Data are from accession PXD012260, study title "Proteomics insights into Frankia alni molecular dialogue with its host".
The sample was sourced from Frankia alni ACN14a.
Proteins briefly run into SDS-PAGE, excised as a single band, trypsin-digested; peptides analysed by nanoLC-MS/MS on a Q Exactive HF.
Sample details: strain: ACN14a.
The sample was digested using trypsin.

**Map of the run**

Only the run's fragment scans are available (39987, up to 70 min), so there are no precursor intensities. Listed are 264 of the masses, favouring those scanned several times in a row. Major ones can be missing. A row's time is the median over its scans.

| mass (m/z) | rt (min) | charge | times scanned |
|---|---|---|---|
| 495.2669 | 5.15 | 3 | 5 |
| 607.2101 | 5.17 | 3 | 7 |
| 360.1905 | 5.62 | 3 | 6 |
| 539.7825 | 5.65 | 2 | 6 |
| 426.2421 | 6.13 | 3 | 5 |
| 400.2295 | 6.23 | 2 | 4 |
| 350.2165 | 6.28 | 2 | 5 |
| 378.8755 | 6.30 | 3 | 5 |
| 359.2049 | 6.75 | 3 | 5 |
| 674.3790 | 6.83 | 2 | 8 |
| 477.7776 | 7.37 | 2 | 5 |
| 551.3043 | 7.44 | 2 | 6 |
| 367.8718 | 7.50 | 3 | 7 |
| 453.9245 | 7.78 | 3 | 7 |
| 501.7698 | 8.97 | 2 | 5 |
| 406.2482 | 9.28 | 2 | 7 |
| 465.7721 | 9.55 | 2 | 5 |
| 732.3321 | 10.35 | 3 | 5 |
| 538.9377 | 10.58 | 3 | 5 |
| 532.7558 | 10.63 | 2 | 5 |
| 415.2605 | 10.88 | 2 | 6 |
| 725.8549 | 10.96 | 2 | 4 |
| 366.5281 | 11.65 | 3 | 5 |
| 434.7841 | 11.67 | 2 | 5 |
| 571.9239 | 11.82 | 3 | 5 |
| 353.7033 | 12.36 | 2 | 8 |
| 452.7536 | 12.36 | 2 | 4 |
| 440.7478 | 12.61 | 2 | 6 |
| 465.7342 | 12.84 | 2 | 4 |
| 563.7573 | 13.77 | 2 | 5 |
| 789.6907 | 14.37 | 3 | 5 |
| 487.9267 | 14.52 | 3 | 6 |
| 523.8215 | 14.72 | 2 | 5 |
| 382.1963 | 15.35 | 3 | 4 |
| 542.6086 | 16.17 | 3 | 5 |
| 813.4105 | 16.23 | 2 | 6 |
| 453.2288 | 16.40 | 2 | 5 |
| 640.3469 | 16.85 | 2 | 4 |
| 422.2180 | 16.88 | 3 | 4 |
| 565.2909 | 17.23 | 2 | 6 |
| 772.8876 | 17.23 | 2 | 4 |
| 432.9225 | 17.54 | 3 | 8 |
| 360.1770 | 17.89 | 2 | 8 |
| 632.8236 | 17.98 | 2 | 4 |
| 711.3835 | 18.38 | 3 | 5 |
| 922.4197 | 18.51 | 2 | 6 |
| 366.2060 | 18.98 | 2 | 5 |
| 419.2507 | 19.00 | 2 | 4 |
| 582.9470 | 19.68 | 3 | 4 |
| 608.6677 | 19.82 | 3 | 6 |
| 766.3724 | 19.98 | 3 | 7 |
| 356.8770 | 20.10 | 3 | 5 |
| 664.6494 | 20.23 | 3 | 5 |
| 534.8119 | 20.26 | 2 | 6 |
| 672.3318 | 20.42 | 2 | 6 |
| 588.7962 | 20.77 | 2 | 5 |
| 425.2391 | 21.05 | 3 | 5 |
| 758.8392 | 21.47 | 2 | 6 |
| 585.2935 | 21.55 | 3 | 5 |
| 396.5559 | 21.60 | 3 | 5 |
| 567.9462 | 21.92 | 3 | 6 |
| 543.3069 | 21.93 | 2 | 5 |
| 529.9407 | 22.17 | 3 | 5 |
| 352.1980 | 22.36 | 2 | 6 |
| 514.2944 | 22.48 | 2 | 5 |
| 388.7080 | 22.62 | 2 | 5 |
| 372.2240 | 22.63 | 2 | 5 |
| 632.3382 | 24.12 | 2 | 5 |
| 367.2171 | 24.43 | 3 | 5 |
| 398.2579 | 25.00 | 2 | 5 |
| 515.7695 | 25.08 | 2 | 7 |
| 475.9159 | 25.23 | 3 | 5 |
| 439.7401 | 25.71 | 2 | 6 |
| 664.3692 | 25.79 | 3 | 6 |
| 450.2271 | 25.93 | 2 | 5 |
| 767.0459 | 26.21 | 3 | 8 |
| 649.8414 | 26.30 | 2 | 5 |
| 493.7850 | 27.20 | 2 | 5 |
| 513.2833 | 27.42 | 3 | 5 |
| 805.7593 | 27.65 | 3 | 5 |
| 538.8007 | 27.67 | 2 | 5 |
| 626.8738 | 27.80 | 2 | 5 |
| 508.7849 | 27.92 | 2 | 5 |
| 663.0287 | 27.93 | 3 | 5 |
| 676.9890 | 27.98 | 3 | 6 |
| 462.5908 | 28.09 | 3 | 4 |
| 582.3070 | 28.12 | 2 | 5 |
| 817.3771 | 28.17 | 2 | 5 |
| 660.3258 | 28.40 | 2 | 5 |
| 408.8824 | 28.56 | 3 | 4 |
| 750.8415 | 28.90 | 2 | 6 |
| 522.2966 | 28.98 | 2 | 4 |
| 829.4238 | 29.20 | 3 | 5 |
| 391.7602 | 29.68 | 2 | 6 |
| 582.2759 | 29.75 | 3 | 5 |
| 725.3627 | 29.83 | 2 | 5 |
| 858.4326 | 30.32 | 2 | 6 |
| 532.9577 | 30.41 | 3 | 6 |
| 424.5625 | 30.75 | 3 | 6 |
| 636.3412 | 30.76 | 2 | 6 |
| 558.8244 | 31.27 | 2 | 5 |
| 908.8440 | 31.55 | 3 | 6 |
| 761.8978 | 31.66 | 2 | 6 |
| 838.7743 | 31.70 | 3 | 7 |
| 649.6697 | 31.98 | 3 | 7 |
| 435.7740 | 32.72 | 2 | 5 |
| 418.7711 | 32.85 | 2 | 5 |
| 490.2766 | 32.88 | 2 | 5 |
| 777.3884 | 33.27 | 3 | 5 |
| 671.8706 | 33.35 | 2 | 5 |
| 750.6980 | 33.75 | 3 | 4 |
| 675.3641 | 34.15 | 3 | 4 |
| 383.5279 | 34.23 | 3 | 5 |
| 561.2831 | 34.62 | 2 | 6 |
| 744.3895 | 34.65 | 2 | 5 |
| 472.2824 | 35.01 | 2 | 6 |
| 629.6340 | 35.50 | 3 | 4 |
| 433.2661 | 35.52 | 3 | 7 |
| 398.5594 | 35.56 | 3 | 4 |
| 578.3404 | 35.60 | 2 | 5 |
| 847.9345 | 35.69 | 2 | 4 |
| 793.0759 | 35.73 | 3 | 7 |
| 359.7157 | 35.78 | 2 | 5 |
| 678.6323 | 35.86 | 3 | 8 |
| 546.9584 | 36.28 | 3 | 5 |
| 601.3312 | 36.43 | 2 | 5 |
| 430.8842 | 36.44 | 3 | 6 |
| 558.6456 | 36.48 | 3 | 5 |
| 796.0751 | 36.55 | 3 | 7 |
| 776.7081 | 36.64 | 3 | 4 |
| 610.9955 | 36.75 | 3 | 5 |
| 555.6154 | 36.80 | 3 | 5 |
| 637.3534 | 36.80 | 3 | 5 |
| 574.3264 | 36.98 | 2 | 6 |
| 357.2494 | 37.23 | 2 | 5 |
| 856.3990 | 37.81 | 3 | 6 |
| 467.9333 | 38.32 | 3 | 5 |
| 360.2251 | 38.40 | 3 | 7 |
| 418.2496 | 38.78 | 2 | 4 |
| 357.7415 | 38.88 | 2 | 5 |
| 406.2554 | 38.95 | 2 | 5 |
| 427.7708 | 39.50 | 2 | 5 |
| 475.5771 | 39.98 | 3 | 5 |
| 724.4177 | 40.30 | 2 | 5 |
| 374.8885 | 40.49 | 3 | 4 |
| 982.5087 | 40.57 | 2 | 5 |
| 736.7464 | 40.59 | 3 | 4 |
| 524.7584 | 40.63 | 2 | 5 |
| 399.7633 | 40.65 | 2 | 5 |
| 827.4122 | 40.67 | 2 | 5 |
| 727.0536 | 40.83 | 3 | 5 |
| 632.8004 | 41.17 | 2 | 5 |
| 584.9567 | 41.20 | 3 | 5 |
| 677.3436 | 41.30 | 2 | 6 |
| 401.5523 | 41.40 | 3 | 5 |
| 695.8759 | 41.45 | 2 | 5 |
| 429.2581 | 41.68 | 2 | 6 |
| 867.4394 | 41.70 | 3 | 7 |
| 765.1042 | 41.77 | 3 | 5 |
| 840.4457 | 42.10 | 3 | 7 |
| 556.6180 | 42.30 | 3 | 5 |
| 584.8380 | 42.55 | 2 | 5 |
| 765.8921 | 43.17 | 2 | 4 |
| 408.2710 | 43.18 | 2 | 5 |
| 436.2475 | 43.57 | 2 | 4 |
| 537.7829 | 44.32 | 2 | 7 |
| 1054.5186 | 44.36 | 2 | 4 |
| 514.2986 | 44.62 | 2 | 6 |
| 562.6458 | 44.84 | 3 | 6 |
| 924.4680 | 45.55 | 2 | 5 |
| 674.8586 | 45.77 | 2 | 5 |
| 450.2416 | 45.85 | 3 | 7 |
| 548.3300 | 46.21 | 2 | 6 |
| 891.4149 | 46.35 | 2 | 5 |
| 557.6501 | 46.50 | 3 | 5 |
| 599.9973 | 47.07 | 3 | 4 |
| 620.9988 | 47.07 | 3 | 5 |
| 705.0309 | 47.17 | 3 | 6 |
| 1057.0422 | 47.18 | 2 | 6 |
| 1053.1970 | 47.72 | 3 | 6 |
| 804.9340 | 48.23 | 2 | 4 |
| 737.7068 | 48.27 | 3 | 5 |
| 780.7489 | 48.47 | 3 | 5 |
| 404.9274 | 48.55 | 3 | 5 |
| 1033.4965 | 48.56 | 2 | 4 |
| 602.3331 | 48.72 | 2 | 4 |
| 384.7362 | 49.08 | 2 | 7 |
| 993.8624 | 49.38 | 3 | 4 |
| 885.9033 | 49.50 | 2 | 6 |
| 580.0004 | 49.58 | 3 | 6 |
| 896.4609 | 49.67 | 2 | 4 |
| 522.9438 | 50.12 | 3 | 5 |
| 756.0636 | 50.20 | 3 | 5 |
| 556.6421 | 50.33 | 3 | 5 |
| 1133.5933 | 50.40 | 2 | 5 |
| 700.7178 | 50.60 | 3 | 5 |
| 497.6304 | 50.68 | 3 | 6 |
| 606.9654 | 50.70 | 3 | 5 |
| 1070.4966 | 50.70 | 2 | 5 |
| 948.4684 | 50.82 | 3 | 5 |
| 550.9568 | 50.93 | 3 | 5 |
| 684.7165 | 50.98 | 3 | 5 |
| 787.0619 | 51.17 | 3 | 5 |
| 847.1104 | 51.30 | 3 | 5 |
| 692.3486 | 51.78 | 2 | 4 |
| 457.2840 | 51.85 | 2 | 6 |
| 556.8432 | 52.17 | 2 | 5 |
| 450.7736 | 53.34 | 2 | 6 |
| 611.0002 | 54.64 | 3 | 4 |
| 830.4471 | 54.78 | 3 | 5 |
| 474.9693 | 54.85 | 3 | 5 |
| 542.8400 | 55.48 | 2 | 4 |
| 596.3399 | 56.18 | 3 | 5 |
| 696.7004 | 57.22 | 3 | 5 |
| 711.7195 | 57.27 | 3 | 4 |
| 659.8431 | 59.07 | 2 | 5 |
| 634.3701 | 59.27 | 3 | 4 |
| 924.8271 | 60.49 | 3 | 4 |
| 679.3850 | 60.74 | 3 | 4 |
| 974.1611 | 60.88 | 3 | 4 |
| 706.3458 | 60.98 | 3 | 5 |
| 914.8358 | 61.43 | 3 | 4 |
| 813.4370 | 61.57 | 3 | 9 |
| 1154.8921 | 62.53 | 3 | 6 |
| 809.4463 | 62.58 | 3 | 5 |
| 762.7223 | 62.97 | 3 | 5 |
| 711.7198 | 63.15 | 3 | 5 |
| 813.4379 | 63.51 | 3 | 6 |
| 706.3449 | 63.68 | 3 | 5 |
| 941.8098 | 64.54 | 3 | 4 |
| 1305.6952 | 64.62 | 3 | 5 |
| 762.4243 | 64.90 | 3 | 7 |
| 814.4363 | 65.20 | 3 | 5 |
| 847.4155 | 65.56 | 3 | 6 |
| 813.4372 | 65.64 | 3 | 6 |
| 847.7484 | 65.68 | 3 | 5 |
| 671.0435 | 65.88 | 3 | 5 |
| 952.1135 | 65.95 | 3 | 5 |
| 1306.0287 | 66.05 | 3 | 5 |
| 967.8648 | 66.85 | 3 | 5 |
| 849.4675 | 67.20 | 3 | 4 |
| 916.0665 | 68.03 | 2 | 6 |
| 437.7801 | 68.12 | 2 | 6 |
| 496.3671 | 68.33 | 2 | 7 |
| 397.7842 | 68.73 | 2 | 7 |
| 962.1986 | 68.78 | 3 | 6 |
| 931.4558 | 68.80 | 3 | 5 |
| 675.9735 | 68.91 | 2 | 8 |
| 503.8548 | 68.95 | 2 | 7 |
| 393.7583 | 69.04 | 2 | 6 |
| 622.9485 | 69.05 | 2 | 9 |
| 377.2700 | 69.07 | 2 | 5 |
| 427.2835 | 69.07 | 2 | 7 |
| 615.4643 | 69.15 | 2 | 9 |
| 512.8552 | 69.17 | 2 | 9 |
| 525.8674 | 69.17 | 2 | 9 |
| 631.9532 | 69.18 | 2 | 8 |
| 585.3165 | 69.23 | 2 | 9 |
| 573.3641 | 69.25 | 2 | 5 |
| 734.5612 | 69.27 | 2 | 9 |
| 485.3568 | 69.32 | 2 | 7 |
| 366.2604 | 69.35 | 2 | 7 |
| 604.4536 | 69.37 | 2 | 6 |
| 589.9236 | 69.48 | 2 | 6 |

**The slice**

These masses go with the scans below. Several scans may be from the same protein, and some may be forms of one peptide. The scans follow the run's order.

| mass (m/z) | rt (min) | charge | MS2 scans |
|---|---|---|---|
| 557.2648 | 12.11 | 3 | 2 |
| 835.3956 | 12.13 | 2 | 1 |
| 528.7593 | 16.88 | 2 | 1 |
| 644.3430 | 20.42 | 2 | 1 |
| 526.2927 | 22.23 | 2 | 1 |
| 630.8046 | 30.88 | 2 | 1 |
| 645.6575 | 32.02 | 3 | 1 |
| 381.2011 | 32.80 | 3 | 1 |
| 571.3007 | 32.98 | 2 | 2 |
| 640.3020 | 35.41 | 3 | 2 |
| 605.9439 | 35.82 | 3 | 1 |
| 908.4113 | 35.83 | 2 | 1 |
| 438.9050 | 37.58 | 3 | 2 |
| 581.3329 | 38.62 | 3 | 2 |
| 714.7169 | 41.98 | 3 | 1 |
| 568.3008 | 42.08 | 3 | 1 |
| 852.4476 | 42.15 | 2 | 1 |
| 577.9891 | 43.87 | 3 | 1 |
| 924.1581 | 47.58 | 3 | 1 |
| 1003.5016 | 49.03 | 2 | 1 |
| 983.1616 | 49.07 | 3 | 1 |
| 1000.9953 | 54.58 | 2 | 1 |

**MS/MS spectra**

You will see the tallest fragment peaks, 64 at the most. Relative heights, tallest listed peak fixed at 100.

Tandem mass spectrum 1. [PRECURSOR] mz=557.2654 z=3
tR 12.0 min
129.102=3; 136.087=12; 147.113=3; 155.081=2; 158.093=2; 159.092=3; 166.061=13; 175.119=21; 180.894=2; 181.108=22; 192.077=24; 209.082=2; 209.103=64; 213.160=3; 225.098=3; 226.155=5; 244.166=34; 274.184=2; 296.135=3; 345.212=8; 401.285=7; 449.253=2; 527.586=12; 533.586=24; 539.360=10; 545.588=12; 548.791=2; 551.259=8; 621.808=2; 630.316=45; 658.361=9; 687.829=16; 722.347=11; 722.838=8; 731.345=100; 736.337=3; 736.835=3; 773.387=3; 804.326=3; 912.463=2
Explained peaks:
175.119  y1 +R
274.184  y2 +V
658.361  y5 +QQQ
773.387  y6 +D
630.316  y10++
687.829  y11++ +D
731.345  y12++ +S
533.586  y13+++ +H
209.103  b2 +AH
296.135  b3 +S
158.093  y1-NH3
912.463  y7-NH3
621.808  y10-NH3++
722.838  y12-NH3++
181.108  a2
551.259  precursor-H2O+++
225.098  internal HS
159.092  immonium W
Proposed sequence: AHSDGSWRDQQQVR
Reliability: secure
Source protein: Uncharacterized protein (FRAAL2378, Q0RN65)

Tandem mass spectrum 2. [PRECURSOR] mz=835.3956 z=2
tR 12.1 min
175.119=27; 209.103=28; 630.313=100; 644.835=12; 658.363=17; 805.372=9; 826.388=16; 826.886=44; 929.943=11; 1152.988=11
Same neutral mass as scan 1, at another charge and at about the same time. Recurring here: scan 1's b2, y1, y5 and y10++.
Explained peaks:
175.119  y1 +R
658.363  y5
630.313  y10++
209.103  b2 +AH
826.388  precursor-H2O++
826.886  precursor-NH3++
Proposed sequence: AHSDGSWRDQQQVR
Reliability: probable
Source protein: Uncharacterized protein (FRAAL2378, Q0RN65)

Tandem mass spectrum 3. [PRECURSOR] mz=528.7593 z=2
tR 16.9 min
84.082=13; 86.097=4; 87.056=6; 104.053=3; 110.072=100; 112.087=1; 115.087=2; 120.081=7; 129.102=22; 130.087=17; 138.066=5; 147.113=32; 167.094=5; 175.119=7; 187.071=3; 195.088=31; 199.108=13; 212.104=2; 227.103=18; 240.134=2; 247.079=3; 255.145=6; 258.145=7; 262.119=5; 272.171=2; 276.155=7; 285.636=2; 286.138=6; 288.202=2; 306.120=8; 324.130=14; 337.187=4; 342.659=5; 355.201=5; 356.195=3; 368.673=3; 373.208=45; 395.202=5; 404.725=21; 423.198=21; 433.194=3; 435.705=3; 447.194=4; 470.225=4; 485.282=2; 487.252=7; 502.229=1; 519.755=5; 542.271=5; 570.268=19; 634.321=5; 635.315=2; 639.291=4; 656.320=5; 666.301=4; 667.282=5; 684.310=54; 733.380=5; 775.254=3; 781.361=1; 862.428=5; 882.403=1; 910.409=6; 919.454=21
Explained peaks:
147.113  y1 +K
276.155  y2 +E
373.208  y3 +P
487.252  y4 +N
634.321  y5 +F
733.380  y6 +V
862.428  y7 +E
919.454  y8 +G
195.088  b2 +HG
324.130  b3 +E
423.198  b4 +V
212.104  b4++
570.268  b5 +F
285.636  b5++
684.310  b6 +N
342.659  b6++
781.361  b7 +P
910.409  b8 +E
129.102  y1-H2O
130.087  y1-NH3
258.145  y2-H2O
355.201  y3-H2O
470.225  y4-NH3
306.120  b3-H2O
666.301  b6-H2O
667.282  b6-NH3
447.194  b8-NH3++
167.094  a2
395.202  a4
542.271  a5
656.320  a6
519.755  precursor-H2O++
187.071  internal GE
199.108  internal PE-CO
227.103  internal PE
262.119  internal FN
286.138  internal GEV
84.082  immonium K-NH3
87.056  immonium N
110.072  immonium H
120.081  immonium F
Proposed sequence: HGEVFNPEK
Reliability: secure
Source protein: Probable phosphoglycerate mutase (Phosphoglyceromutase) (PGAM) (FRAAL0998, Q0RS02)

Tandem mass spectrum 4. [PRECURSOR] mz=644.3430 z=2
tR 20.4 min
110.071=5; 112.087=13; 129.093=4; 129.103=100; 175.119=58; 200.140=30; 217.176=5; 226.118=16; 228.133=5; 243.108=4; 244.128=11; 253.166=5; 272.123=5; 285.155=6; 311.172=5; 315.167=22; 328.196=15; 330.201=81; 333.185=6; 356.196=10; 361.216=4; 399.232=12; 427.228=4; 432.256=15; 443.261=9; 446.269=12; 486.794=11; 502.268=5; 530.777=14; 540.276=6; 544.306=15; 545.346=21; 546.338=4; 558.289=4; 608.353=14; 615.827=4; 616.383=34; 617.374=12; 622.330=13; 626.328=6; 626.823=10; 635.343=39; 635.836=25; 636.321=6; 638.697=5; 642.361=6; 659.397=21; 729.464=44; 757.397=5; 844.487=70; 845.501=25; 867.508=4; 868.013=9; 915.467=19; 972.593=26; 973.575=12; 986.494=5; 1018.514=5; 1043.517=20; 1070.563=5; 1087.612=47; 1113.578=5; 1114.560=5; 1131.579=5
Explained peaks:
175.119  y1 +R
333.185  y3 +TG
446.269  y4 +L
659.397  y6 +GR
502.268  y10++
530.777  y11++ +G
615.827  y13++ +GI
228.133  b3 +GGI
285.155  b4 +G
356.196  b5 +A
427.228  b6 +A
1113.578  b13
642.361  y6-NH3
757.397  y7-NH3
915.467  y9-NH3
986.494  y10-NH3
1043.517  y11-NH3
200.140  a3
328.196  a5
399.232  a6
635.343  precursor-H2O++
635.836  precursor-NH3++
112.087  immonium R-NH3
Proposed sequence: GGIGAASDGRLTGR
Reliability: secure
Source protein: Uncharacterized protein (FRAAL2378, Q0RN65)
Likely interfering peptide: AKDKDLALASVR [z=2] - b3 315.167, y3 361.216, y4 432.256, b4 443.261, b5 558.289, y7 729.464, y8 844.487, y10 1087.612

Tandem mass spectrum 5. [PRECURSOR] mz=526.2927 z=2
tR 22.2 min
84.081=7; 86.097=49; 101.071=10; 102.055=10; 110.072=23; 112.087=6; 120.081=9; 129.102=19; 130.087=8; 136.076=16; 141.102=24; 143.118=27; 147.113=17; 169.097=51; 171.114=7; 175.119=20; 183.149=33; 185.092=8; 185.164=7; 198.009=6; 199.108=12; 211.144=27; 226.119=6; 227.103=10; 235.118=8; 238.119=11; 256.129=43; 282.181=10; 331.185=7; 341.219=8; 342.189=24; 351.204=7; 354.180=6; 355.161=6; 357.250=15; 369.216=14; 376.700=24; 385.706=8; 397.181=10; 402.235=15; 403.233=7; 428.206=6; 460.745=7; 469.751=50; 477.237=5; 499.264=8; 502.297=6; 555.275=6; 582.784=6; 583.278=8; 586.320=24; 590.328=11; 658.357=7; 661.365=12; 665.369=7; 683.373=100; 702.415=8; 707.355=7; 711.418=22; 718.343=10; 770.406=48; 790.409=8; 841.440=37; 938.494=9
Explained peaks:
147.113  y1 +K
402.235  y4 +PSA
586.320  y6 +PS
683.373  y7 +P
342.189  y7++
770.406  y8 +S
385.706  y8++
841.440  y9 +A
938.494  y10 +P
469.751  y10++
211.144  b2 +LP
282.181  b3 +A
369.216  b4 +S
129.102  y1-H2O
130.087  y1-NH3
376.700  y8-H2O++
460.745  y10-H2O++
351.204  b4-H2O
183.149  a2
341.219  a4
141.102  internal PA-CO
169.097  internal PA
185.092  internal SP
238.119  internal PAS-H2O
256.129  internal PAS
84.081  immonium K-NH3
86.097  immonium L/I
Proposed sequence: LPASPPSPSAK
Reliability: secure
Source protein: Uncharacterized protein (FRAAL6065, Q0RCY5)

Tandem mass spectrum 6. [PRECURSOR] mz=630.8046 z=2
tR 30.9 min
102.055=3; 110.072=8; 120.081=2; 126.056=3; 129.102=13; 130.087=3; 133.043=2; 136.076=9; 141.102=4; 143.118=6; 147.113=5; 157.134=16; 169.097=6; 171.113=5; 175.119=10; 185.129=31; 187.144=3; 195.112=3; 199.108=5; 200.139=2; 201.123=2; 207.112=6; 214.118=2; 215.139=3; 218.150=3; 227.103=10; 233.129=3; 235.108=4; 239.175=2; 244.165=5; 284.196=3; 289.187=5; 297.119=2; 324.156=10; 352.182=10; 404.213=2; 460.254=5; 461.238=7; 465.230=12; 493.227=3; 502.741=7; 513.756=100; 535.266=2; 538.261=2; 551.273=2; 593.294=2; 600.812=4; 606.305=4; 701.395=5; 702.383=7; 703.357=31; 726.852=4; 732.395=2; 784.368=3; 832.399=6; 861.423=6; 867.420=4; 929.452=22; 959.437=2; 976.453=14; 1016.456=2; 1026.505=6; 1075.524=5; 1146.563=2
Explained peaks:
175.119  y1 +R
535.266  y5
606.305  y6 +A
703.357  y7 +P
352.182  y7++
832.399  y8 +E
929.452  y9 +P
465.230  y9++
1026.505  y10 +P
513.756  y10++
235.108  b2 +YA
207.112  a2
141.102  internal AP-CO
169.097  internal AP
195.112  internal PP
199.108  internal PE-CO
227.103  internal PE
324.156  internal PPE
102.055  immonium E
136.076  immonium Y
Proposed sequence: YAPPEPAAMSAR
Reliability: secure
Source protein: Uncharacterized protein (FRAAL6065, Q0RCY5)

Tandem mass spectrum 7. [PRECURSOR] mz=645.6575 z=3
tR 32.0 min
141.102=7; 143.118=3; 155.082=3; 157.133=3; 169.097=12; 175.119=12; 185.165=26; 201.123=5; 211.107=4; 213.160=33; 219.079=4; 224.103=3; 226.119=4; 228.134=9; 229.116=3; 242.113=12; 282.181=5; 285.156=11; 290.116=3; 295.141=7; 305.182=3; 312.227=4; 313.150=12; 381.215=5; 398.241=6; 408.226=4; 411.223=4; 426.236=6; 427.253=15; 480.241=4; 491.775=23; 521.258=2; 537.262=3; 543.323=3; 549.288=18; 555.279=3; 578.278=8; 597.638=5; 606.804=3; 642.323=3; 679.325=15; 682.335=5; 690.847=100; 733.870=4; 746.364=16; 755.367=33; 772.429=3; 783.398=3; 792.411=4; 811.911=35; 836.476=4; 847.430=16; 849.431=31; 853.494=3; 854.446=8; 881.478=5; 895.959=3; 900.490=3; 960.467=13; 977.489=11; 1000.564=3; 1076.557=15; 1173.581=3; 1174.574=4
Explained peaks:
175.119  y1 +R
543.323  y5
853.494  y8 +PGR
427.253  y8++
491.775  y9++ +E
549.288  y10++ +D
606.804  y11++ +D
642.323  y12++ +A
690.847  y13++ +P
755.367  y14++ +E
811.911  y15++ +L
847.430  y16++ +A
895.959  y17++ +P
597.638  y17+++
242.113  b3 +SGP
313.150  b4 +A
426.236  b5 +L
555.279  b6 +E
836.476  y8-NH3
682.335  y13-NH3++
746.364  y14-H2O++
224.103  b3-H2O
295.141  b4-H2O
408.226  b5-H2O
537.262  b6-H2O
285.156  a4
398.241  a5
141.102  internal PA-CO
155.082  internal GP
169.097  internal PA
226.119  internal GPA
282.181  internal PAL
411.223  internal PALE
Proposed sequence: SGPALEPADDEPGRGPLTR
Reliability: secure
Source protein: Probable phosphoglycerate mutase (Phosphoglyceromutase) (PGAM) (FRAAL0998, Q0RS02)
Likely interfering peptide: IVVQGITGSEGTK [z=2] - b2 213.160, y3 305.182, b3 312.227, y5 521.258, y6 578.278, y7 679.325, y8 792.411, y9 849.431, y10 977.489, y11 1076.557

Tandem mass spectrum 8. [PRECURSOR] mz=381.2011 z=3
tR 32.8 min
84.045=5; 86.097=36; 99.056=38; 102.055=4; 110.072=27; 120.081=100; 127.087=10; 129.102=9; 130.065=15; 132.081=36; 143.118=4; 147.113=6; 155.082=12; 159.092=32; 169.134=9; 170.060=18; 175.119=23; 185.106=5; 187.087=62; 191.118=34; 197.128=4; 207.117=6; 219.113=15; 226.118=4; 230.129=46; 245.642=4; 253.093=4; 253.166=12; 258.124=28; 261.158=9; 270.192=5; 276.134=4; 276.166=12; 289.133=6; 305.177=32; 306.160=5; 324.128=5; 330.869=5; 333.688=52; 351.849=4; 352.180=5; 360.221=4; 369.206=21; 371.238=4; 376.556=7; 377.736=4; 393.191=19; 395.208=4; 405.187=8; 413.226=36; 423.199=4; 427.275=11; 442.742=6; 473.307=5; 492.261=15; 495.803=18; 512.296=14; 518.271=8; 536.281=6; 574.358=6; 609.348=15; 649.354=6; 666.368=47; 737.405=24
Explained peaks:
175.119  y1 +R
276.166  y2 +T
413.226  y3 +H
207.117  y3++
512.296  y4 +V
609.348  y5 +P
305.177  y5++
666.368  y6 +G
333.688  y6++
737.405  y7 +A
369.206  y7++
442.742  y8++ +F
258.124  b2 +AW
230.129  a2
127.087  internal GP-CO
155.082  internal GP
169.134  internal PV-CO
191.118  internal FA-CO
197.128  internal PV
219.113  internal FA
226.118  internal AGP
276.134  internal FAG
110.072  immonium H
120.081  immonium F
159.092  immonium W
Proposed sequence: AWFAGPVHTR
Reliability: secure
Source protein: Oxidoreductase (FRAAL4380, Q0RHK4)

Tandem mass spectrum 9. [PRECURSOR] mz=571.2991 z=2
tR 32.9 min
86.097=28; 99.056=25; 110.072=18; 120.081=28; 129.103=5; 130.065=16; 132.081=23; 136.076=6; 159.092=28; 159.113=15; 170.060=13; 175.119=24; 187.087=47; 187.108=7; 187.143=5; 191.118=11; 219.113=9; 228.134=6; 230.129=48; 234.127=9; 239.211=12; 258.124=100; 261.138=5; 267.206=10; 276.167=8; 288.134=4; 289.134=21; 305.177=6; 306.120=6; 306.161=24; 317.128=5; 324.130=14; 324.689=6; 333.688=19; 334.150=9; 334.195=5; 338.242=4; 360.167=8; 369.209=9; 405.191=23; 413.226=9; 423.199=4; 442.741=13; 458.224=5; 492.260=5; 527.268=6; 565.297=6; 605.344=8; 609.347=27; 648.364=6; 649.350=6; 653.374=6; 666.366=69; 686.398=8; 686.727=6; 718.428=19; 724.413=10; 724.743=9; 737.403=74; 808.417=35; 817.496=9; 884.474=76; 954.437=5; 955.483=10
Same neutral mass as scan 8, at another charge and at about the same time. The peaks in common include that scan's y3, y5, y5++, y6, y6++, y7, y7++ and y8++.
Explained peaks:
175.119  y1 +R
276.167  y2 +T
413.226  y3 +H
609.347  y5 +PV
305.177  y5++
666.366  y6 +G
333.688  y6++
737.403  y7 +A
369.209  y7++
884.474  y8 +F
442.741  y8++
258.124  b2 +AW
405.191  b3 +F
648.364  y6-H2O
527.268  y9-NH3++
230.129  a2
191.118  internal FA-CO
219.113  internal FA
110.072  immonium H
120.081  immonium F
159.092  immonium W
Proposed sequence: AWFAGPVHTR
Reliability: secure
Source protein: Oxidoreductase (FRAAL4380, Q0RHK4)

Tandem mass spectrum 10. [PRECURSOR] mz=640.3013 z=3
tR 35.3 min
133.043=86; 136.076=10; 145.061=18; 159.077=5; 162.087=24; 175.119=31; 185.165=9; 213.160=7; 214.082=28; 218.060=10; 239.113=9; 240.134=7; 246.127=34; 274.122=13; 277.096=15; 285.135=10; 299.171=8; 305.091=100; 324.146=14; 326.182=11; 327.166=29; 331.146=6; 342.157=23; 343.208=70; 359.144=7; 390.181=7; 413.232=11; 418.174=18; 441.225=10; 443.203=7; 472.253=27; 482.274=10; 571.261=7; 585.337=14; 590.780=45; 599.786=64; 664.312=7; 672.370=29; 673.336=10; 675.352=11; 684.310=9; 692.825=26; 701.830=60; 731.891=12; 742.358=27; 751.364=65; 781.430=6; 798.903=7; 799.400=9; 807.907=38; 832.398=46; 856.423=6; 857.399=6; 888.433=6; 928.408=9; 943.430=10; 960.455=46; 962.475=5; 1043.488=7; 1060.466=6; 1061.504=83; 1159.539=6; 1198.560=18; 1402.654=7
Explained peaks:
175.119  y1 +R
343.208  y3 +PA
472.253  y4 +E
585.337  y5 +I
672.370  y6 +S
832.398  y7 +C(cam)
960.455  y8 +Q
1061.504  y9 +T
1198.560  y10 +H
599.786  y10++
1402.654  y12 +GF
701.830  y12++
751.364  y13++ +V
807.907  y14++ +L
145.061  b2 +SG
305.091  b3 +C(cam)
418.174  b4 +L
326.182  y3-NH3
943.430  y8-NH3
1043.488  y9-H2O
590.780  y10-H2O++
664.312  y11-H2O++
692.825  y12-H2O++
742.358  y13-H2O++
798.903  y14-H2O++
799.400  y14-NH3++
277.096  a3
390.181  a4
185.165  internal LV-CO
213.160  internal LV
218.060  internal GC(cam)
239.113  internal HT
246.127  internal C(cam)L-CO
274.122  internal C(cam)L
285.135  internal FH
342.157  internal GFH
441.225  internal VGFH
443.203  internal GFHT
133.043  immonium C(cam)
Proposed sequence: SGC(cam)LVGFHTQC(cam)SIEPAR
Reliability: secure
Source protein: Oxidoreductase (FRAAL4380, Q0RHK4)

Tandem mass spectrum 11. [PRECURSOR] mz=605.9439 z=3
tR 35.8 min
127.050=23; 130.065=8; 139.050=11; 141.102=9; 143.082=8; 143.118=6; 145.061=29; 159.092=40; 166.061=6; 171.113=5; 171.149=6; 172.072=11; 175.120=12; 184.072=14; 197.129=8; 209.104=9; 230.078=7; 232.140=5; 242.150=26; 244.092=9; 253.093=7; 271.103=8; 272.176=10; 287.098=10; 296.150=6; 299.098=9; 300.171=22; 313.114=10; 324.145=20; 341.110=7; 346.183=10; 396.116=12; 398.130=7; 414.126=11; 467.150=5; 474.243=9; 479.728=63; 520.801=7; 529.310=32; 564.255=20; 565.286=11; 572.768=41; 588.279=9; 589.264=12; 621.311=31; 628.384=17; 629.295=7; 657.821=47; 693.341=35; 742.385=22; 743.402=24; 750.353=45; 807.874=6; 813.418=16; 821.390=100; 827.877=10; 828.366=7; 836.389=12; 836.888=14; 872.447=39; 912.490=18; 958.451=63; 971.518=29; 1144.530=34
Explained peaks:
175.120  y1 +R
232.140  y2 +G
346.183  y3 +N
474.243  y4 +Q
621.311  y5 +F
750.353  y6 +E
821.390  y7 +A
958.451  y8 +H
479.728  y8++
1144.530  y9 +W
572.768  y9++
657.821  y11++ +GI
693.341  y12++ +A
807.874  y14++ +ND
836.389  y15++ +G
145.061  b2 +GS
564.255  y9-NH3++
827.877  y15-NH3++
127.050  b2-H2O
184.072  b3-H2O
299.098  b4-NH3
414.126  b5-NH3
143.118  internal GI-CO
171.113  internal GI
172.072  internal GN
209.104  internal HA
230.078  internal ND
242.150  internal AGI
244.092  internal DAG
272.176  internal IW-CO
287.098  internal GND
296.150  internal WH-CO
300.171  internal IW
324.145  internal WH
159.092  immonium W
836.888  y15++ iso1
Proposed sequence: GSGNDAGIWHAEFQNGR
Reliability: secure
Source protein: Uncharacterized protein (FRAAL2378, Q0RN65)

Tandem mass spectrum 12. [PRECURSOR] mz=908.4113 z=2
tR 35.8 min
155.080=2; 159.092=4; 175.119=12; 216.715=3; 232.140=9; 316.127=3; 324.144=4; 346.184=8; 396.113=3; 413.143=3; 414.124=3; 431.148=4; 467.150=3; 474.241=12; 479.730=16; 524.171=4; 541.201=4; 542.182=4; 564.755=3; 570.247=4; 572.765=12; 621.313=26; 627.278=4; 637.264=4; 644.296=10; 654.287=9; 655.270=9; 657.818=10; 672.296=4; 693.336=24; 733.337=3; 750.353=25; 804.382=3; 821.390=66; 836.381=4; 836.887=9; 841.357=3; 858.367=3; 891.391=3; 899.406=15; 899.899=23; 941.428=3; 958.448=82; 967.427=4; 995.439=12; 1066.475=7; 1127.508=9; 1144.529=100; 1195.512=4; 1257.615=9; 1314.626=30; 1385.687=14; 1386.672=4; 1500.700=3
Same neutral mass as scan 11, at another charge and at about the same time. The peaks in common include scan 11's y7, y8, y8++, y9, y9++, y11++, y12++ and y15++.
Explained peaks:
175.119  y1 +R
232.140  y2 +G
346.184  y3 +N
474.241  y4 +Q
621.313  y5 +F
750.353  y6 +E
821.390  y7 +A
958.448  y8 +H
479.730  y8++
1144.529  y9 +W
572.765  y9++
1257.615  y10 +I
1314.626  y11 +G
657.818  y11++
1385.687  y12 +A
693.336  y12++
1500.700  y13 +D
836.381  y15++ +GN
316.127  b4
431.148  b5 +D
672.296  b8 +AGI
858.367  b9 +W
995.439  b10 +H
1066.475  b11 +A
1195.512  b12 +E
733.337  y6-NH3
941.428  y8-NH3
1127.508  y9-NH3
413.143  b5-H2O
414.124  b5-NH3
541.201  b7-H2O
542.182  b7-NH3
654.287  b8-H2O
655.270  b8-NH3
841.357  b9-NH3
644.296  a8
899.406  precursor-H2O++
899.899  precursor-NH3++
324.144  internal WH
159.092  immonium W
Proposed sequence: GSGNDAGIWHAEFQNGR
Reliability: secure
Source protein: Uncharacterized protein (FRAAL2378, Q0RN65)

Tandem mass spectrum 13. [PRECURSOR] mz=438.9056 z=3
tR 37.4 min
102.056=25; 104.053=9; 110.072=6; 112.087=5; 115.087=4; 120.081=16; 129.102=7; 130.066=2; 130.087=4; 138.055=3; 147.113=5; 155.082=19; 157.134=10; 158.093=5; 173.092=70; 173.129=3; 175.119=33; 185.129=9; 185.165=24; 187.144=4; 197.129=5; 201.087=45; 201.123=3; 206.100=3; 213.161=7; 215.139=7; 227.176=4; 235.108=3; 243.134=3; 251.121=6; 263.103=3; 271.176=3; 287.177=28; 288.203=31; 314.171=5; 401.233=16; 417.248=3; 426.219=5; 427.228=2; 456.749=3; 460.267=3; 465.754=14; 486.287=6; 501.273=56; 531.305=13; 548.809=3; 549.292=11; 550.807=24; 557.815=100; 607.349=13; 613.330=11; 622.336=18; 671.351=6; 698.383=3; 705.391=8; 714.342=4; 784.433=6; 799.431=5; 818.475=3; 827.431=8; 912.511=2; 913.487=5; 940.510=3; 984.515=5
Explained peaks:
175.119  y1 +R
288.203  y2 +L
417.248  y3 +E
287.177  y4++ +R
401.233  y6++ +LD
465.754  y7++ +E
501.273  y8++ +A
557.815  y9++ +L
622.336  y10++ +E
201.087  b2 +AE
314.171  b3 +L
158.093  y1-NH3
271.176  y2-NH3
671.351  y5-NH3
784.433  y6-NH3
456.749  y7-H2O++
984.515  y8-NH3
548.809  y9-H2O++
613.330  y10-H2O++
173.092  a2
157.134  internal LA-CO
185.129  internal LA
215.139  internal EL-CO
243.134  internal EL
102.056  immonium E
112.087  immonium R-NH3
Proposed sequence: AELAELDRELR
Reliability: secure
Source protein: Uncharacterized protein (FRAAL6065, Q0RCY5)

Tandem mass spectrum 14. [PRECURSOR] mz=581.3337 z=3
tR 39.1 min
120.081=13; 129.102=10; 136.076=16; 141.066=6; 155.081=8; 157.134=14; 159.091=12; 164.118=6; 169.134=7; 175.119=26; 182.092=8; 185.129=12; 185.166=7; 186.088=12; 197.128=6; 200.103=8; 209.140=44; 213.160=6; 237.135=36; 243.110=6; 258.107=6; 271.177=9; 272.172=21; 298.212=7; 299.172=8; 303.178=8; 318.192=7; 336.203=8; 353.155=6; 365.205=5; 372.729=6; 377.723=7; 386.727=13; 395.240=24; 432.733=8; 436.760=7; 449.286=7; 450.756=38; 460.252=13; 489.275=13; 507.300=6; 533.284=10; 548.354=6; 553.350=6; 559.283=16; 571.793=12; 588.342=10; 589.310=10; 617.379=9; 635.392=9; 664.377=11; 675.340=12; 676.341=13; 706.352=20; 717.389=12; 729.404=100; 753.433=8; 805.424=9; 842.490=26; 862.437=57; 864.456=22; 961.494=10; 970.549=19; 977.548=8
Explained peaks:
175.119  y1 +R
533.284  y4 +WTA
729.404  y6 +PV
365.205  y6++
842.490  y7 +L
970.549  y8 +Q
753.433  y13++
237.135  b2 +HV
336.203  b3 +V
449.286  b4 +L
548.354  b5 +V
635.392  b6 +S
386.727  b7++ +H
450.756  b8++ +Q
507.300  b9++ +L
589.310  y10-NH3++
617.379  b6-H2O
377.723  b7-H2O++
209.140  a2
169.134  internal PV-CO
185.166  internal VL-CO
197.128  internal PV
213.160  internal VL
353.155  internal SHQ
159.091  immonium W
Proposed sequence: HVVLVSHQLPVWTAR
Reliability: secure
Source protein: Probable phosphoglycerate mutase (Phosphoglyceromutase) (PGAM) (FRAAL0998, Q0RS02)
Likely interfering peptide: GGAIGVFPEGTR [z=2] - b3 186.088, b4 299.172, y5 559.283, y6 706.352, y7 805.424, y8 862.437

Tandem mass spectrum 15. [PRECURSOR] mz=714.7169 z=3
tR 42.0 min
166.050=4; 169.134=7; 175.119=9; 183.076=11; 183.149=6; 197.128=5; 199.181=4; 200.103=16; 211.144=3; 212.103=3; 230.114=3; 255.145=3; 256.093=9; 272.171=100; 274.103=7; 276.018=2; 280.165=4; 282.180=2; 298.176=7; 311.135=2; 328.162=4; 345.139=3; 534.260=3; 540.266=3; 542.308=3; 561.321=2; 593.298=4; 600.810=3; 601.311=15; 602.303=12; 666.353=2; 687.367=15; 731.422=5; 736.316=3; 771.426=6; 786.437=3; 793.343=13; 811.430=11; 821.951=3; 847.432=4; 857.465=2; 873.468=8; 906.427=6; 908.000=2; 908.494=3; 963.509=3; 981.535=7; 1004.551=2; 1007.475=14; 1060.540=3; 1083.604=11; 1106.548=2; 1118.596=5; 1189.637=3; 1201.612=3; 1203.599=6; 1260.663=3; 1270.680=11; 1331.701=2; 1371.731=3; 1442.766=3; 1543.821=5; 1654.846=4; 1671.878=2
Explained peaks:
175.119  y1 +R
272.171  y2 +P
981.535  y9
1118.596  y10 +H
1189.637  y11 +A
1260.663  y12 +A
771.426  y15++ +PIA
821.951  y16++ +T
857.465  y17++ +A
908.000  y18++ +T
200.103  b2 +AQ
328.162  b3 +Q
811.430  b8
1331.701  b14
666.353  b14++
255.145  y2-NH3
183.076  b2-NH3
311.135  b3-NH3
600.810  b13-H2O++
169.134  internal PV-CO
183.149  internal PI-CO
197.128  internal PV
211.144  internal PI
212.103  internal QT-H2O
230.114  internal QT
282.180  internal PIA
540.266  internal PVEVD
908.494  y18++ iso1
Proposed sequence: AQQTATPIAAAHGLPVEVDPR
Reliability: secure
Source protein: Probable phosphoglycerate mutase (Phosphoglyceromutase) (PGAM) (FRAAL0998, Q0RS02)
Likely interfering peptide: DTGAPISVPVGDATK [z=2] - b3 274.103, b4 345.139, y7 687.367, y8 786.437, y9 873.468, y11 1083.604

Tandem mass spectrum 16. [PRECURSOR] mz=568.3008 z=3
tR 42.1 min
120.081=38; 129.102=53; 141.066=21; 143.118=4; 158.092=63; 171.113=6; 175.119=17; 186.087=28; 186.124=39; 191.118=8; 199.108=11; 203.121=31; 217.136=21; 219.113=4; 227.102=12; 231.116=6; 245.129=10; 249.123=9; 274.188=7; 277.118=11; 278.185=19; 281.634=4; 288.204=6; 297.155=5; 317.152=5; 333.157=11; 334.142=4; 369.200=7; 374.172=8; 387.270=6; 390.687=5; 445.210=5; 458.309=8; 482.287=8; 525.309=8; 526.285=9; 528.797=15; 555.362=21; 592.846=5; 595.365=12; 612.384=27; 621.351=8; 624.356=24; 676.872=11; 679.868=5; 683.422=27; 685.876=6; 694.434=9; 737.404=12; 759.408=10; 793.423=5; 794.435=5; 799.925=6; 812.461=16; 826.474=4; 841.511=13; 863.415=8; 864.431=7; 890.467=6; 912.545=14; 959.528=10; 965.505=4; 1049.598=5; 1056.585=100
Explained peaks:
175.119  y1 +R
288.204  y2 +L
387.270  y3 +V
458.309  y4 +A
555.362  y5 +P
278.185  y5++
612.384  y6 +G
683.422  y7 +A
812.461  y8 +E
959.528  y9 +F
1056.585  y10 +P
528.797  y10++
592.846  y11++ +K
621.351  y12++ +G
685.876  y13++ +E
759.408  y14++ +F
186.087  b2 +NA
333.157  b3 +F
676.872  y13-H2O++
158.092  a2
143.118  internal AV-CO
171.113  internal AV
186.124  internal GK
191.118  internal AF-CO
217.136  internal PF-CO
219.113  internal AF
245.129  internal PF
249.123  internal FE-CO
277.118  internal FE
297.155  internal AGPA
334.142  internal FEG
374.172  internal PFE
445.210  internal PFEA
120.081  immonium F
Proposed sequence: NAFEGKPFEAGPAVLR
Reliability: secure
Source protein: Probable phosphoglycerate mutase (Phosphoglyceromutase) (PGAM) (FRAAL0998, Q0RS02)
Likely interfering peptide: MVPEPTHAFVLLGHR [z=3] - b2 231.116, y3 369.200, y4 482.287, y5 595.365, y6 694.434, y7 841.511, y8 912.545, y9 1049.598

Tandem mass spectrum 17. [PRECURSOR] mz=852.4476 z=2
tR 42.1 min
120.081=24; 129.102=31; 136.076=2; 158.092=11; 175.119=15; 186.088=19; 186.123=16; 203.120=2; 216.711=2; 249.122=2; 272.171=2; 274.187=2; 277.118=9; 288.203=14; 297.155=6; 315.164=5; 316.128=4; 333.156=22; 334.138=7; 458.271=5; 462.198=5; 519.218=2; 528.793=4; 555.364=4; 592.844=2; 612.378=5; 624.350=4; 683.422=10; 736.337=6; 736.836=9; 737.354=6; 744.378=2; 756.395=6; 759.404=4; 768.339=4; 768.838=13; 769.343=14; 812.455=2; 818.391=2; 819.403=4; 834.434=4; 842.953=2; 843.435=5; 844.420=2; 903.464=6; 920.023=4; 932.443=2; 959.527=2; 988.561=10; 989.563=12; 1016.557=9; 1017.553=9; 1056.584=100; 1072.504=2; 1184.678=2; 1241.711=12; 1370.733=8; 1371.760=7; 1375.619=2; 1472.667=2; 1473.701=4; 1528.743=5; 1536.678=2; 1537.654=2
Explained peaks:
175.119  y1 +R
288.203  y2 +L
555.364  y5 +PAV
612.378  y6 +G
683.422  y7 +A
812.455  y8 +E
959.527  y9 +F
1056.584  y10 +P
528.793  y10++
1184.678  y11 +K
592.844  y11++
1241.711  y12 +G
1370.733  y13 +E
759.404  y14++ +F
186.088  b2 +NA
333.156  b3 +F
462.198  b4 +E
519.218  b5 +G
744.378  b7 +KP
316.128  b3-NH3
756.395  b15-NH3++
158.092  a2
842.953  precursor-H2O++
843.435  precursor-NH3++
186.123  internal GK
249.122  internal FE-CO
277.118  internal FE
297.155  internal AGPA
315.164  internal EGK
334.138  internal FEG
120.081  immonium F
Proposed sequence: NAFEGKPFEAGPAVLR with an M+1 precursor
Reliability: secure
Source protein: Probable phosphoglycerate mutase (Phosphoglyceromutase) (PGAM) (FRAAL0998, Q0RS02)

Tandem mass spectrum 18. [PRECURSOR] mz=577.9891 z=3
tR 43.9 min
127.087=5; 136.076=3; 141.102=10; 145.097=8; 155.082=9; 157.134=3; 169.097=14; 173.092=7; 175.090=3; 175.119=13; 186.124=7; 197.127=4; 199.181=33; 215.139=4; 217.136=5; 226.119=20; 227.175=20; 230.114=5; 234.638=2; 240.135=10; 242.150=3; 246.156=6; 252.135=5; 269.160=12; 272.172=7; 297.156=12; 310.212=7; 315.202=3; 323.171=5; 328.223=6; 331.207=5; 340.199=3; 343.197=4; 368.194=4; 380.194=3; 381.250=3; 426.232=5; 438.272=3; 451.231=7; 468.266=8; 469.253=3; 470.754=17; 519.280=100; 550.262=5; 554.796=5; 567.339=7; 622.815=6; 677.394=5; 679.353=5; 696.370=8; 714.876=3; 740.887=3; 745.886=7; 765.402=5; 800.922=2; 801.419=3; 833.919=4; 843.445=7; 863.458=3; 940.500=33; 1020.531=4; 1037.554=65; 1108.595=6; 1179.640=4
Explained peaks:
175.119  y1 +R
331.207  y3 +GV
468.266  y4 +H
234.638  y4++
567.339  y5 +V
696.370  y6 +E
843.445  y7 +F
940.500  y8 +P
470.754  y8++
1037.554  y9 +P
519.280  y9++
1108.595  y10 +A
554.796  y10++
1179.640  y11 +A
227.175  b2 +LL
328.223  b3 +T
679.353  y6-NH3
1020.531  y9-NH3
801.419  y16-NH3++
310.212  b3-H2O
381.250  b4-H2O
438.272  b5-H2O
677.394  b8-H2O
199.181  a2
127.087  internal GP-CO
141.102  internal PA-CO
145.097  internal TA-CO
155.082  internal GP
169.097  internal PA
173.092  internal TA
197.127  internal LT-H2O
215.139  internal LT
226.119  internal AGP
230.114  internal TAG
240.135  internal PAA
297.156  internal AGPA
343.197  internal LTAG
Proposed sequence: LLTAGPAAPPFEVHGVR
Reliability: secure
Source protein: Uncharacterized protein (FRAAL6065, Q0RCY5)

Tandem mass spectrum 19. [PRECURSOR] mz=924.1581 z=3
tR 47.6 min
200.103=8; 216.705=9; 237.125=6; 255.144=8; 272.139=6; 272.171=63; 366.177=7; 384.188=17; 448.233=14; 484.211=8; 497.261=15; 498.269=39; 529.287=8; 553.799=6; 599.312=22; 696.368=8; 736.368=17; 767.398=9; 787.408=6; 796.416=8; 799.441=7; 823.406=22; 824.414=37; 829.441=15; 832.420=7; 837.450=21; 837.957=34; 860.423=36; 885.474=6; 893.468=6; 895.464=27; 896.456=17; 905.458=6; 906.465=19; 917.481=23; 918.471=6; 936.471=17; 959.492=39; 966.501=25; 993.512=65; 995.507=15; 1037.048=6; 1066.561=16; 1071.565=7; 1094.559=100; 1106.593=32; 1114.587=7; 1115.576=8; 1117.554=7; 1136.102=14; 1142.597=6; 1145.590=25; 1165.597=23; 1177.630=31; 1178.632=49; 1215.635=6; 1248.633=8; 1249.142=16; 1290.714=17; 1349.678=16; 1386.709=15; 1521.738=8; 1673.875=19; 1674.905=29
Explained peaks:
272.171  y2 +PR
498.269  y4 +PE
599.312  y5 +T
736.368  y6 +H
823.406  y7 +S
993.512  y9 +GL
497.261  y9++
1106.593  y10 +L
553.799  y10++
1177.630  y11 +A
1290.714  y12 +L
1673.875  y16
837.450  y16++
272.139  b2 +DR
484.211  b4 +PD
696.368  b6 +LV
767.398  b7 +A
824.414  b8 +G
895.464  b9 +A
448.233  b9++
966.501  b10 +A
1094.559  b11 +Q
1248.633  b13 +PG
1349.678  b14 +T
255.144  y2-NH3
384.188  y3-NH3
918.471  y8-H2O
787.408  b16-NH3++
1066.561  a11
917.481  precursor-NH3+++
200.103  internal AQ
837.957  y16++ iso1
1178.632  y11 iso1
Proposed sequence: DRPDLVAGAAQPGTQLALGLSHTPEPR with an M+3 precursor
Reliability: secure
Source protein: Calcineurin-like phosphoesterase domain-containing protein (FRAAL6544, Q0RBL7)

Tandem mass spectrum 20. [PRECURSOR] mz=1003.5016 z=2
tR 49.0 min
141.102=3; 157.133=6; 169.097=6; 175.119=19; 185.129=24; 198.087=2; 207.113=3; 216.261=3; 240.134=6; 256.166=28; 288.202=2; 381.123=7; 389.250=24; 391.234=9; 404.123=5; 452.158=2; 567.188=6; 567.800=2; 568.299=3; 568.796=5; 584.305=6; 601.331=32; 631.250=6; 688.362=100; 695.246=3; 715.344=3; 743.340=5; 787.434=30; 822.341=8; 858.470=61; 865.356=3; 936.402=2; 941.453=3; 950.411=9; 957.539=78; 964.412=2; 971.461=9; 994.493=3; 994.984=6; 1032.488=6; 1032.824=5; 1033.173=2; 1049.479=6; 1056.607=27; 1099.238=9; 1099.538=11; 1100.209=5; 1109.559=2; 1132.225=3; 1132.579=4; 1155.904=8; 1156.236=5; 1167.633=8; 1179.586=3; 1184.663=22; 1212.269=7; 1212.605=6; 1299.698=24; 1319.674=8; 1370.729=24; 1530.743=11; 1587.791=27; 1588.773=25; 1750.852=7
Explained peaks:
175.119  y1 +R
288.202  y2 +L
389.250  y3 +T
601.331  y5 +PD
688.362  y6 +S
787.434  y7 +V
858.470  y8 +A
957.539  y9 +V
1056.607  y10 +V
1184.663  y11 +Q
1299.698  y12 +D
1370.729  y13 +A
1530.743  y14 +C(cam)
1587.791  y15 +G
1750.852  y16 +Y
185.129  b2 +LA
256.166  b3 +A
822.341  b8
950.411  b9 +Q
1049.479  b10 +V
584.305  y5-NH3
1167.633  y11-NH3
157.133  a2
994.493  precursor-H2O++
994.984  precursor-NH3++
381.123  internal YGC(cam)
404.123  internal GC(cam)AD
452.158  internal AYGC(cam)
Proposed sequence: LAAYGC(cam)ADQVVAVSPDTLR
Reliability: secure
Source protein: Uncharacterized protein (FRAAL6065, Q0RCY5)

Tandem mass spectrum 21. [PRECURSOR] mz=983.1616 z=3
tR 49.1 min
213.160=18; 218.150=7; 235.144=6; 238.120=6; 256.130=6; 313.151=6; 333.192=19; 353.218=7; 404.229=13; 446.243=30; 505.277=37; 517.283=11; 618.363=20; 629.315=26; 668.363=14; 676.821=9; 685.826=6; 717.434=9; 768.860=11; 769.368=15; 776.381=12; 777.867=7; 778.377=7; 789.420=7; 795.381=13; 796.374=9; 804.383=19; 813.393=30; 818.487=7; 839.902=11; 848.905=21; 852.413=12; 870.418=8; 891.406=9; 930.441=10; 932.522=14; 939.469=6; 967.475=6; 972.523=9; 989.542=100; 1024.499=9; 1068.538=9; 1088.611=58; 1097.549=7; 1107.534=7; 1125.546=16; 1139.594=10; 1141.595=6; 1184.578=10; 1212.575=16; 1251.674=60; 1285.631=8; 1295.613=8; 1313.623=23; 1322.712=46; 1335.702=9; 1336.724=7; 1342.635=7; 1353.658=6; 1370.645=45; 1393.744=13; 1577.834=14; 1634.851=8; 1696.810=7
Explained peaks:
333.192  y2 +WK
404.229  y3 +A
505.277  y4 +T
618.363  y5 +I
717.434  y6 +V
932.522  y8 +NT
989.542  y9 +G
1088.611  y10 +V
1251.674  y11 +Y
1322.712  y12 +A
1393.744  y13 +A
1577.834  y15 +PS
789.420  y15++
1634.851  y16 +G
629.315  b5
813.393  b7 +PS
967.475  b9 +PG
1024.499  b10 +G
1125.546  b11 +T
1212.575  b12 +S
1313.623  b13 +T
1370.645  b14 +G
685.826  b14++
777.867  b16++ +PS
1696.810  b18 +AA
848.905  b18++
930.441  b19++ +Y
972.523  y9-NH3
796.374  b7-NH3
1107.534  b11-H2O
1295.613  b13-H2O
676.821  b14-H2O++
768.860  b16-H2O++
804.383  b17-H2O++
839.902  b18-H2O++
1097.549  a11
1184.578  a12
1285.631  a13
213.160  internal VI
238.120  internal TGP-H2O
256.130  internal TGP
313.151  internal PGGT
769.368  b16-H2O++ iso1
Proposed sequence: WSAQRPSPGGTSTGPSAAYVGNTVITAWK
Reliability: secure
Source protein: Uncharacterized protein (FRAAL2378, Q0RN65)

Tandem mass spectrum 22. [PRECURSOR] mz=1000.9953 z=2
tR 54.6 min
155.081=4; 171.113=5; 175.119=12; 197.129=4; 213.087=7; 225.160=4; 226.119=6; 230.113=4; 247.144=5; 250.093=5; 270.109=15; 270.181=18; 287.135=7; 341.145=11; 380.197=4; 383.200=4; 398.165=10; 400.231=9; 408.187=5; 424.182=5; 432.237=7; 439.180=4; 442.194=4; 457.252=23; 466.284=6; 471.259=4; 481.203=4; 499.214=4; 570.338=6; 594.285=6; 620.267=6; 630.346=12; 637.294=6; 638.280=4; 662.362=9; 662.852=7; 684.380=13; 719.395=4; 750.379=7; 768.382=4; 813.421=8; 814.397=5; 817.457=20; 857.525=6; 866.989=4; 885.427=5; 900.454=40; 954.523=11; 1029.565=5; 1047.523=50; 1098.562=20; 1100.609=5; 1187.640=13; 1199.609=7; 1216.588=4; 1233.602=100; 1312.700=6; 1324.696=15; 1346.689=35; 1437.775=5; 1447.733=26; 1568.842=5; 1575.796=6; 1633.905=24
Explained peaks:
175.119  y1 +R
400.231  y3 +PQ
457.252  y4 +G
570.338  y5 +L
684.380  y6 +N
813.421  y7 +E
900.454  y8 +S
1047.523  y9 +F
1233.602  y10 +W
1346.689  y11 +I
1447.733  y12 +T
1575.796  y13 +Q
768.382  b8
383.200  y3-NH3
885.427  y15-H2O++
408.187  b5-H2O
637.294  b7-H2O
638.280  b7-NH3
750.379  b8-H2O
155.081  internal GP
213.087  internal PD
226.119  internal PQ
230.113  internal QT
270.109  internal GPD
341.145  internal PDQ
398.165  internal GPDQ
442.194  internal PDQT
Proposed sequence: GVGPDQTIWFSENLGPQR
Reliability: secure
Source protein: Uncharacterized protein (FRAAL2378, Q0RN65)
Likely interfering peptide: GLVVPVIHSAGDLNLTGLAR [z=2] - b2 171.113, b3 270.181, y8 857.525, y10 1029.565, y11 1100.609, y12 1187.640, y13 1324.696, y14 1437.775, y16 1633.905

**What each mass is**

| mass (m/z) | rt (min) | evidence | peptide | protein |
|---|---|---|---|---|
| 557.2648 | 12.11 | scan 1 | AHSDGSWRDQQQVR | Uncharacterized protein (Q0RN65) |
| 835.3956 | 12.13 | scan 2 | AHSDGSWRDQQQVR | Uncharacterized protein (Q0RN65) |
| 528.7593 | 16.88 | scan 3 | HGEVFNPEK | Probable phosphoglycerate mutase (Phosphoglyceromutase) (PGAM) (Q0RS02) |
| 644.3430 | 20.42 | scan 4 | GGIGAASDGRLTGR | Uncharacterized protein (Q0RN65) |
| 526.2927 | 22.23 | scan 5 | LPASPPSPSAK | Uncharacterized protein (Q0RCY5) |
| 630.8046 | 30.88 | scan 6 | YAPPEPAAMSAR | Uncharacterized protein (Q0RCY5) |
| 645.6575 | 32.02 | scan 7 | SGPALEPADDEPGRGPLTR | Probable phosphoglycerate mutase (Phosphoglyceromutase) (PGAM) (Q0RS02) |
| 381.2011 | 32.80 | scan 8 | AWFAGPVHTR | Oxidoreductase (Q0RHK4) |
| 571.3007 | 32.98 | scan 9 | AWFAGPVHTR | Oxidoreductase (Q0RHK4) |
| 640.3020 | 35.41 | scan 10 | SGC(cam)LVGFHTQC(cam)SIEPAR | Oxidoreductase (Q0RHK4) |
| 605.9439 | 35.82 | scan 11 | GSGNDAGIWHAEFQNGR | Uncharacterized protein (Q0RN65) |
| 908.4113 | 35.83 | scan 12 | GSGNDAGIWHAEFQNGR | Uncharacterized protein (Q0RN65) |
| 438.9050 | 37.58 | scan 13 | AELAELDRELR | Uncharacterized protein (Q0RCY5) |
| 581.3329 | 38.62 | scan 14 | HVVLVSHQLPVWTAR | Probable phosphoglycerate mutase (Phosphoglyceromutase) (PGAM) (Q0RS02) |
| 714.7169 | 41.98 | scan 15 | AQQTATPIAAAHGLPVEVDPR | Probable phosphoglycerate mutase (Phosphoglyceromutase) (PGAM) (Q0RS02) |
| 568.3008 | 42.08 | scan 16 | NAFEGKPFEAGPAVLR | Probable phosphoglycerate mutase (Phosphoglyceromutase) (PGAM) (Q0RS02) |
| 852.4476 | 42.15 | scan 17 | NAFEGKPFEAGPAVLR with an M+1 precursor | Probable phosphoglycerate mutase (Phosphoglyceromutase) (PGAM) (Q0RS02) |
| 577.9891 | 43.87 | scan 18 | LLTAGPAAPPFEVHGVR | Uncharacterized protein (Q0RCY5) |
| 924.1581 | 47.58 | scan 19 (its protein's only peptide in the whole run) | DRPDLVAGAAQPGTQLALGLSHTPEPR with an M+3 precursor | Calcineurin-like phosphoesterase domain-containing protein (Q0RBL7) (rests on one peptide) |
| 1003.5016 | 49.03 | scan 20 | LAAYGC(cam)ADQVVAVSPDTLR | Uncharacterized protein (Q0RCY5) |
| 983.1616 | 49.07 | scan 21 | WSAQRPSPGGTSTGPSAAYVGNTVITAWK | Uncharacterized protein (Q0RN65) |
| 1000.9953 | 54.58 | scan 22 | GVGPDQTIWFSENLGPQR | Uncharacterized protein (Q0RN65) |

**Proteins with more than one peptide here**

- Scans 1, 2, 4, 11, 12, 21 and 22: 5 peptides of Uncharacterized protein (FRAAL2378, Q0RN65). These scans cover residues 22-35, 42-55, 108-125 and 198-243 of its 285 residues.
- Scans 3, 7, 14, 15, 16 and 17: 5 peptides of Probable phosphoglycerate mutase (Phosphoglyceromutase) (PGAM) (FRAAL0998, Q0RS02). These scans cover residues 2-20, 26-34, 76-96, 102-117 and 159-173 of its 226 residues.
- Scans 5, 6, 13, 18 and 20: 5 peptides of Uncharacterized protein (FRAAL6065, Q0RCY5). These scans cover residues 46-81, 86-96, 182-193 and 207-217 of its 246 residues.
- Scans 8, 9 and 10: 2 peptides of Oxidoreductase (FRAAL4380, Q0RHK4). These scans cover residues 31-47 and 115-124 of its 163 residues.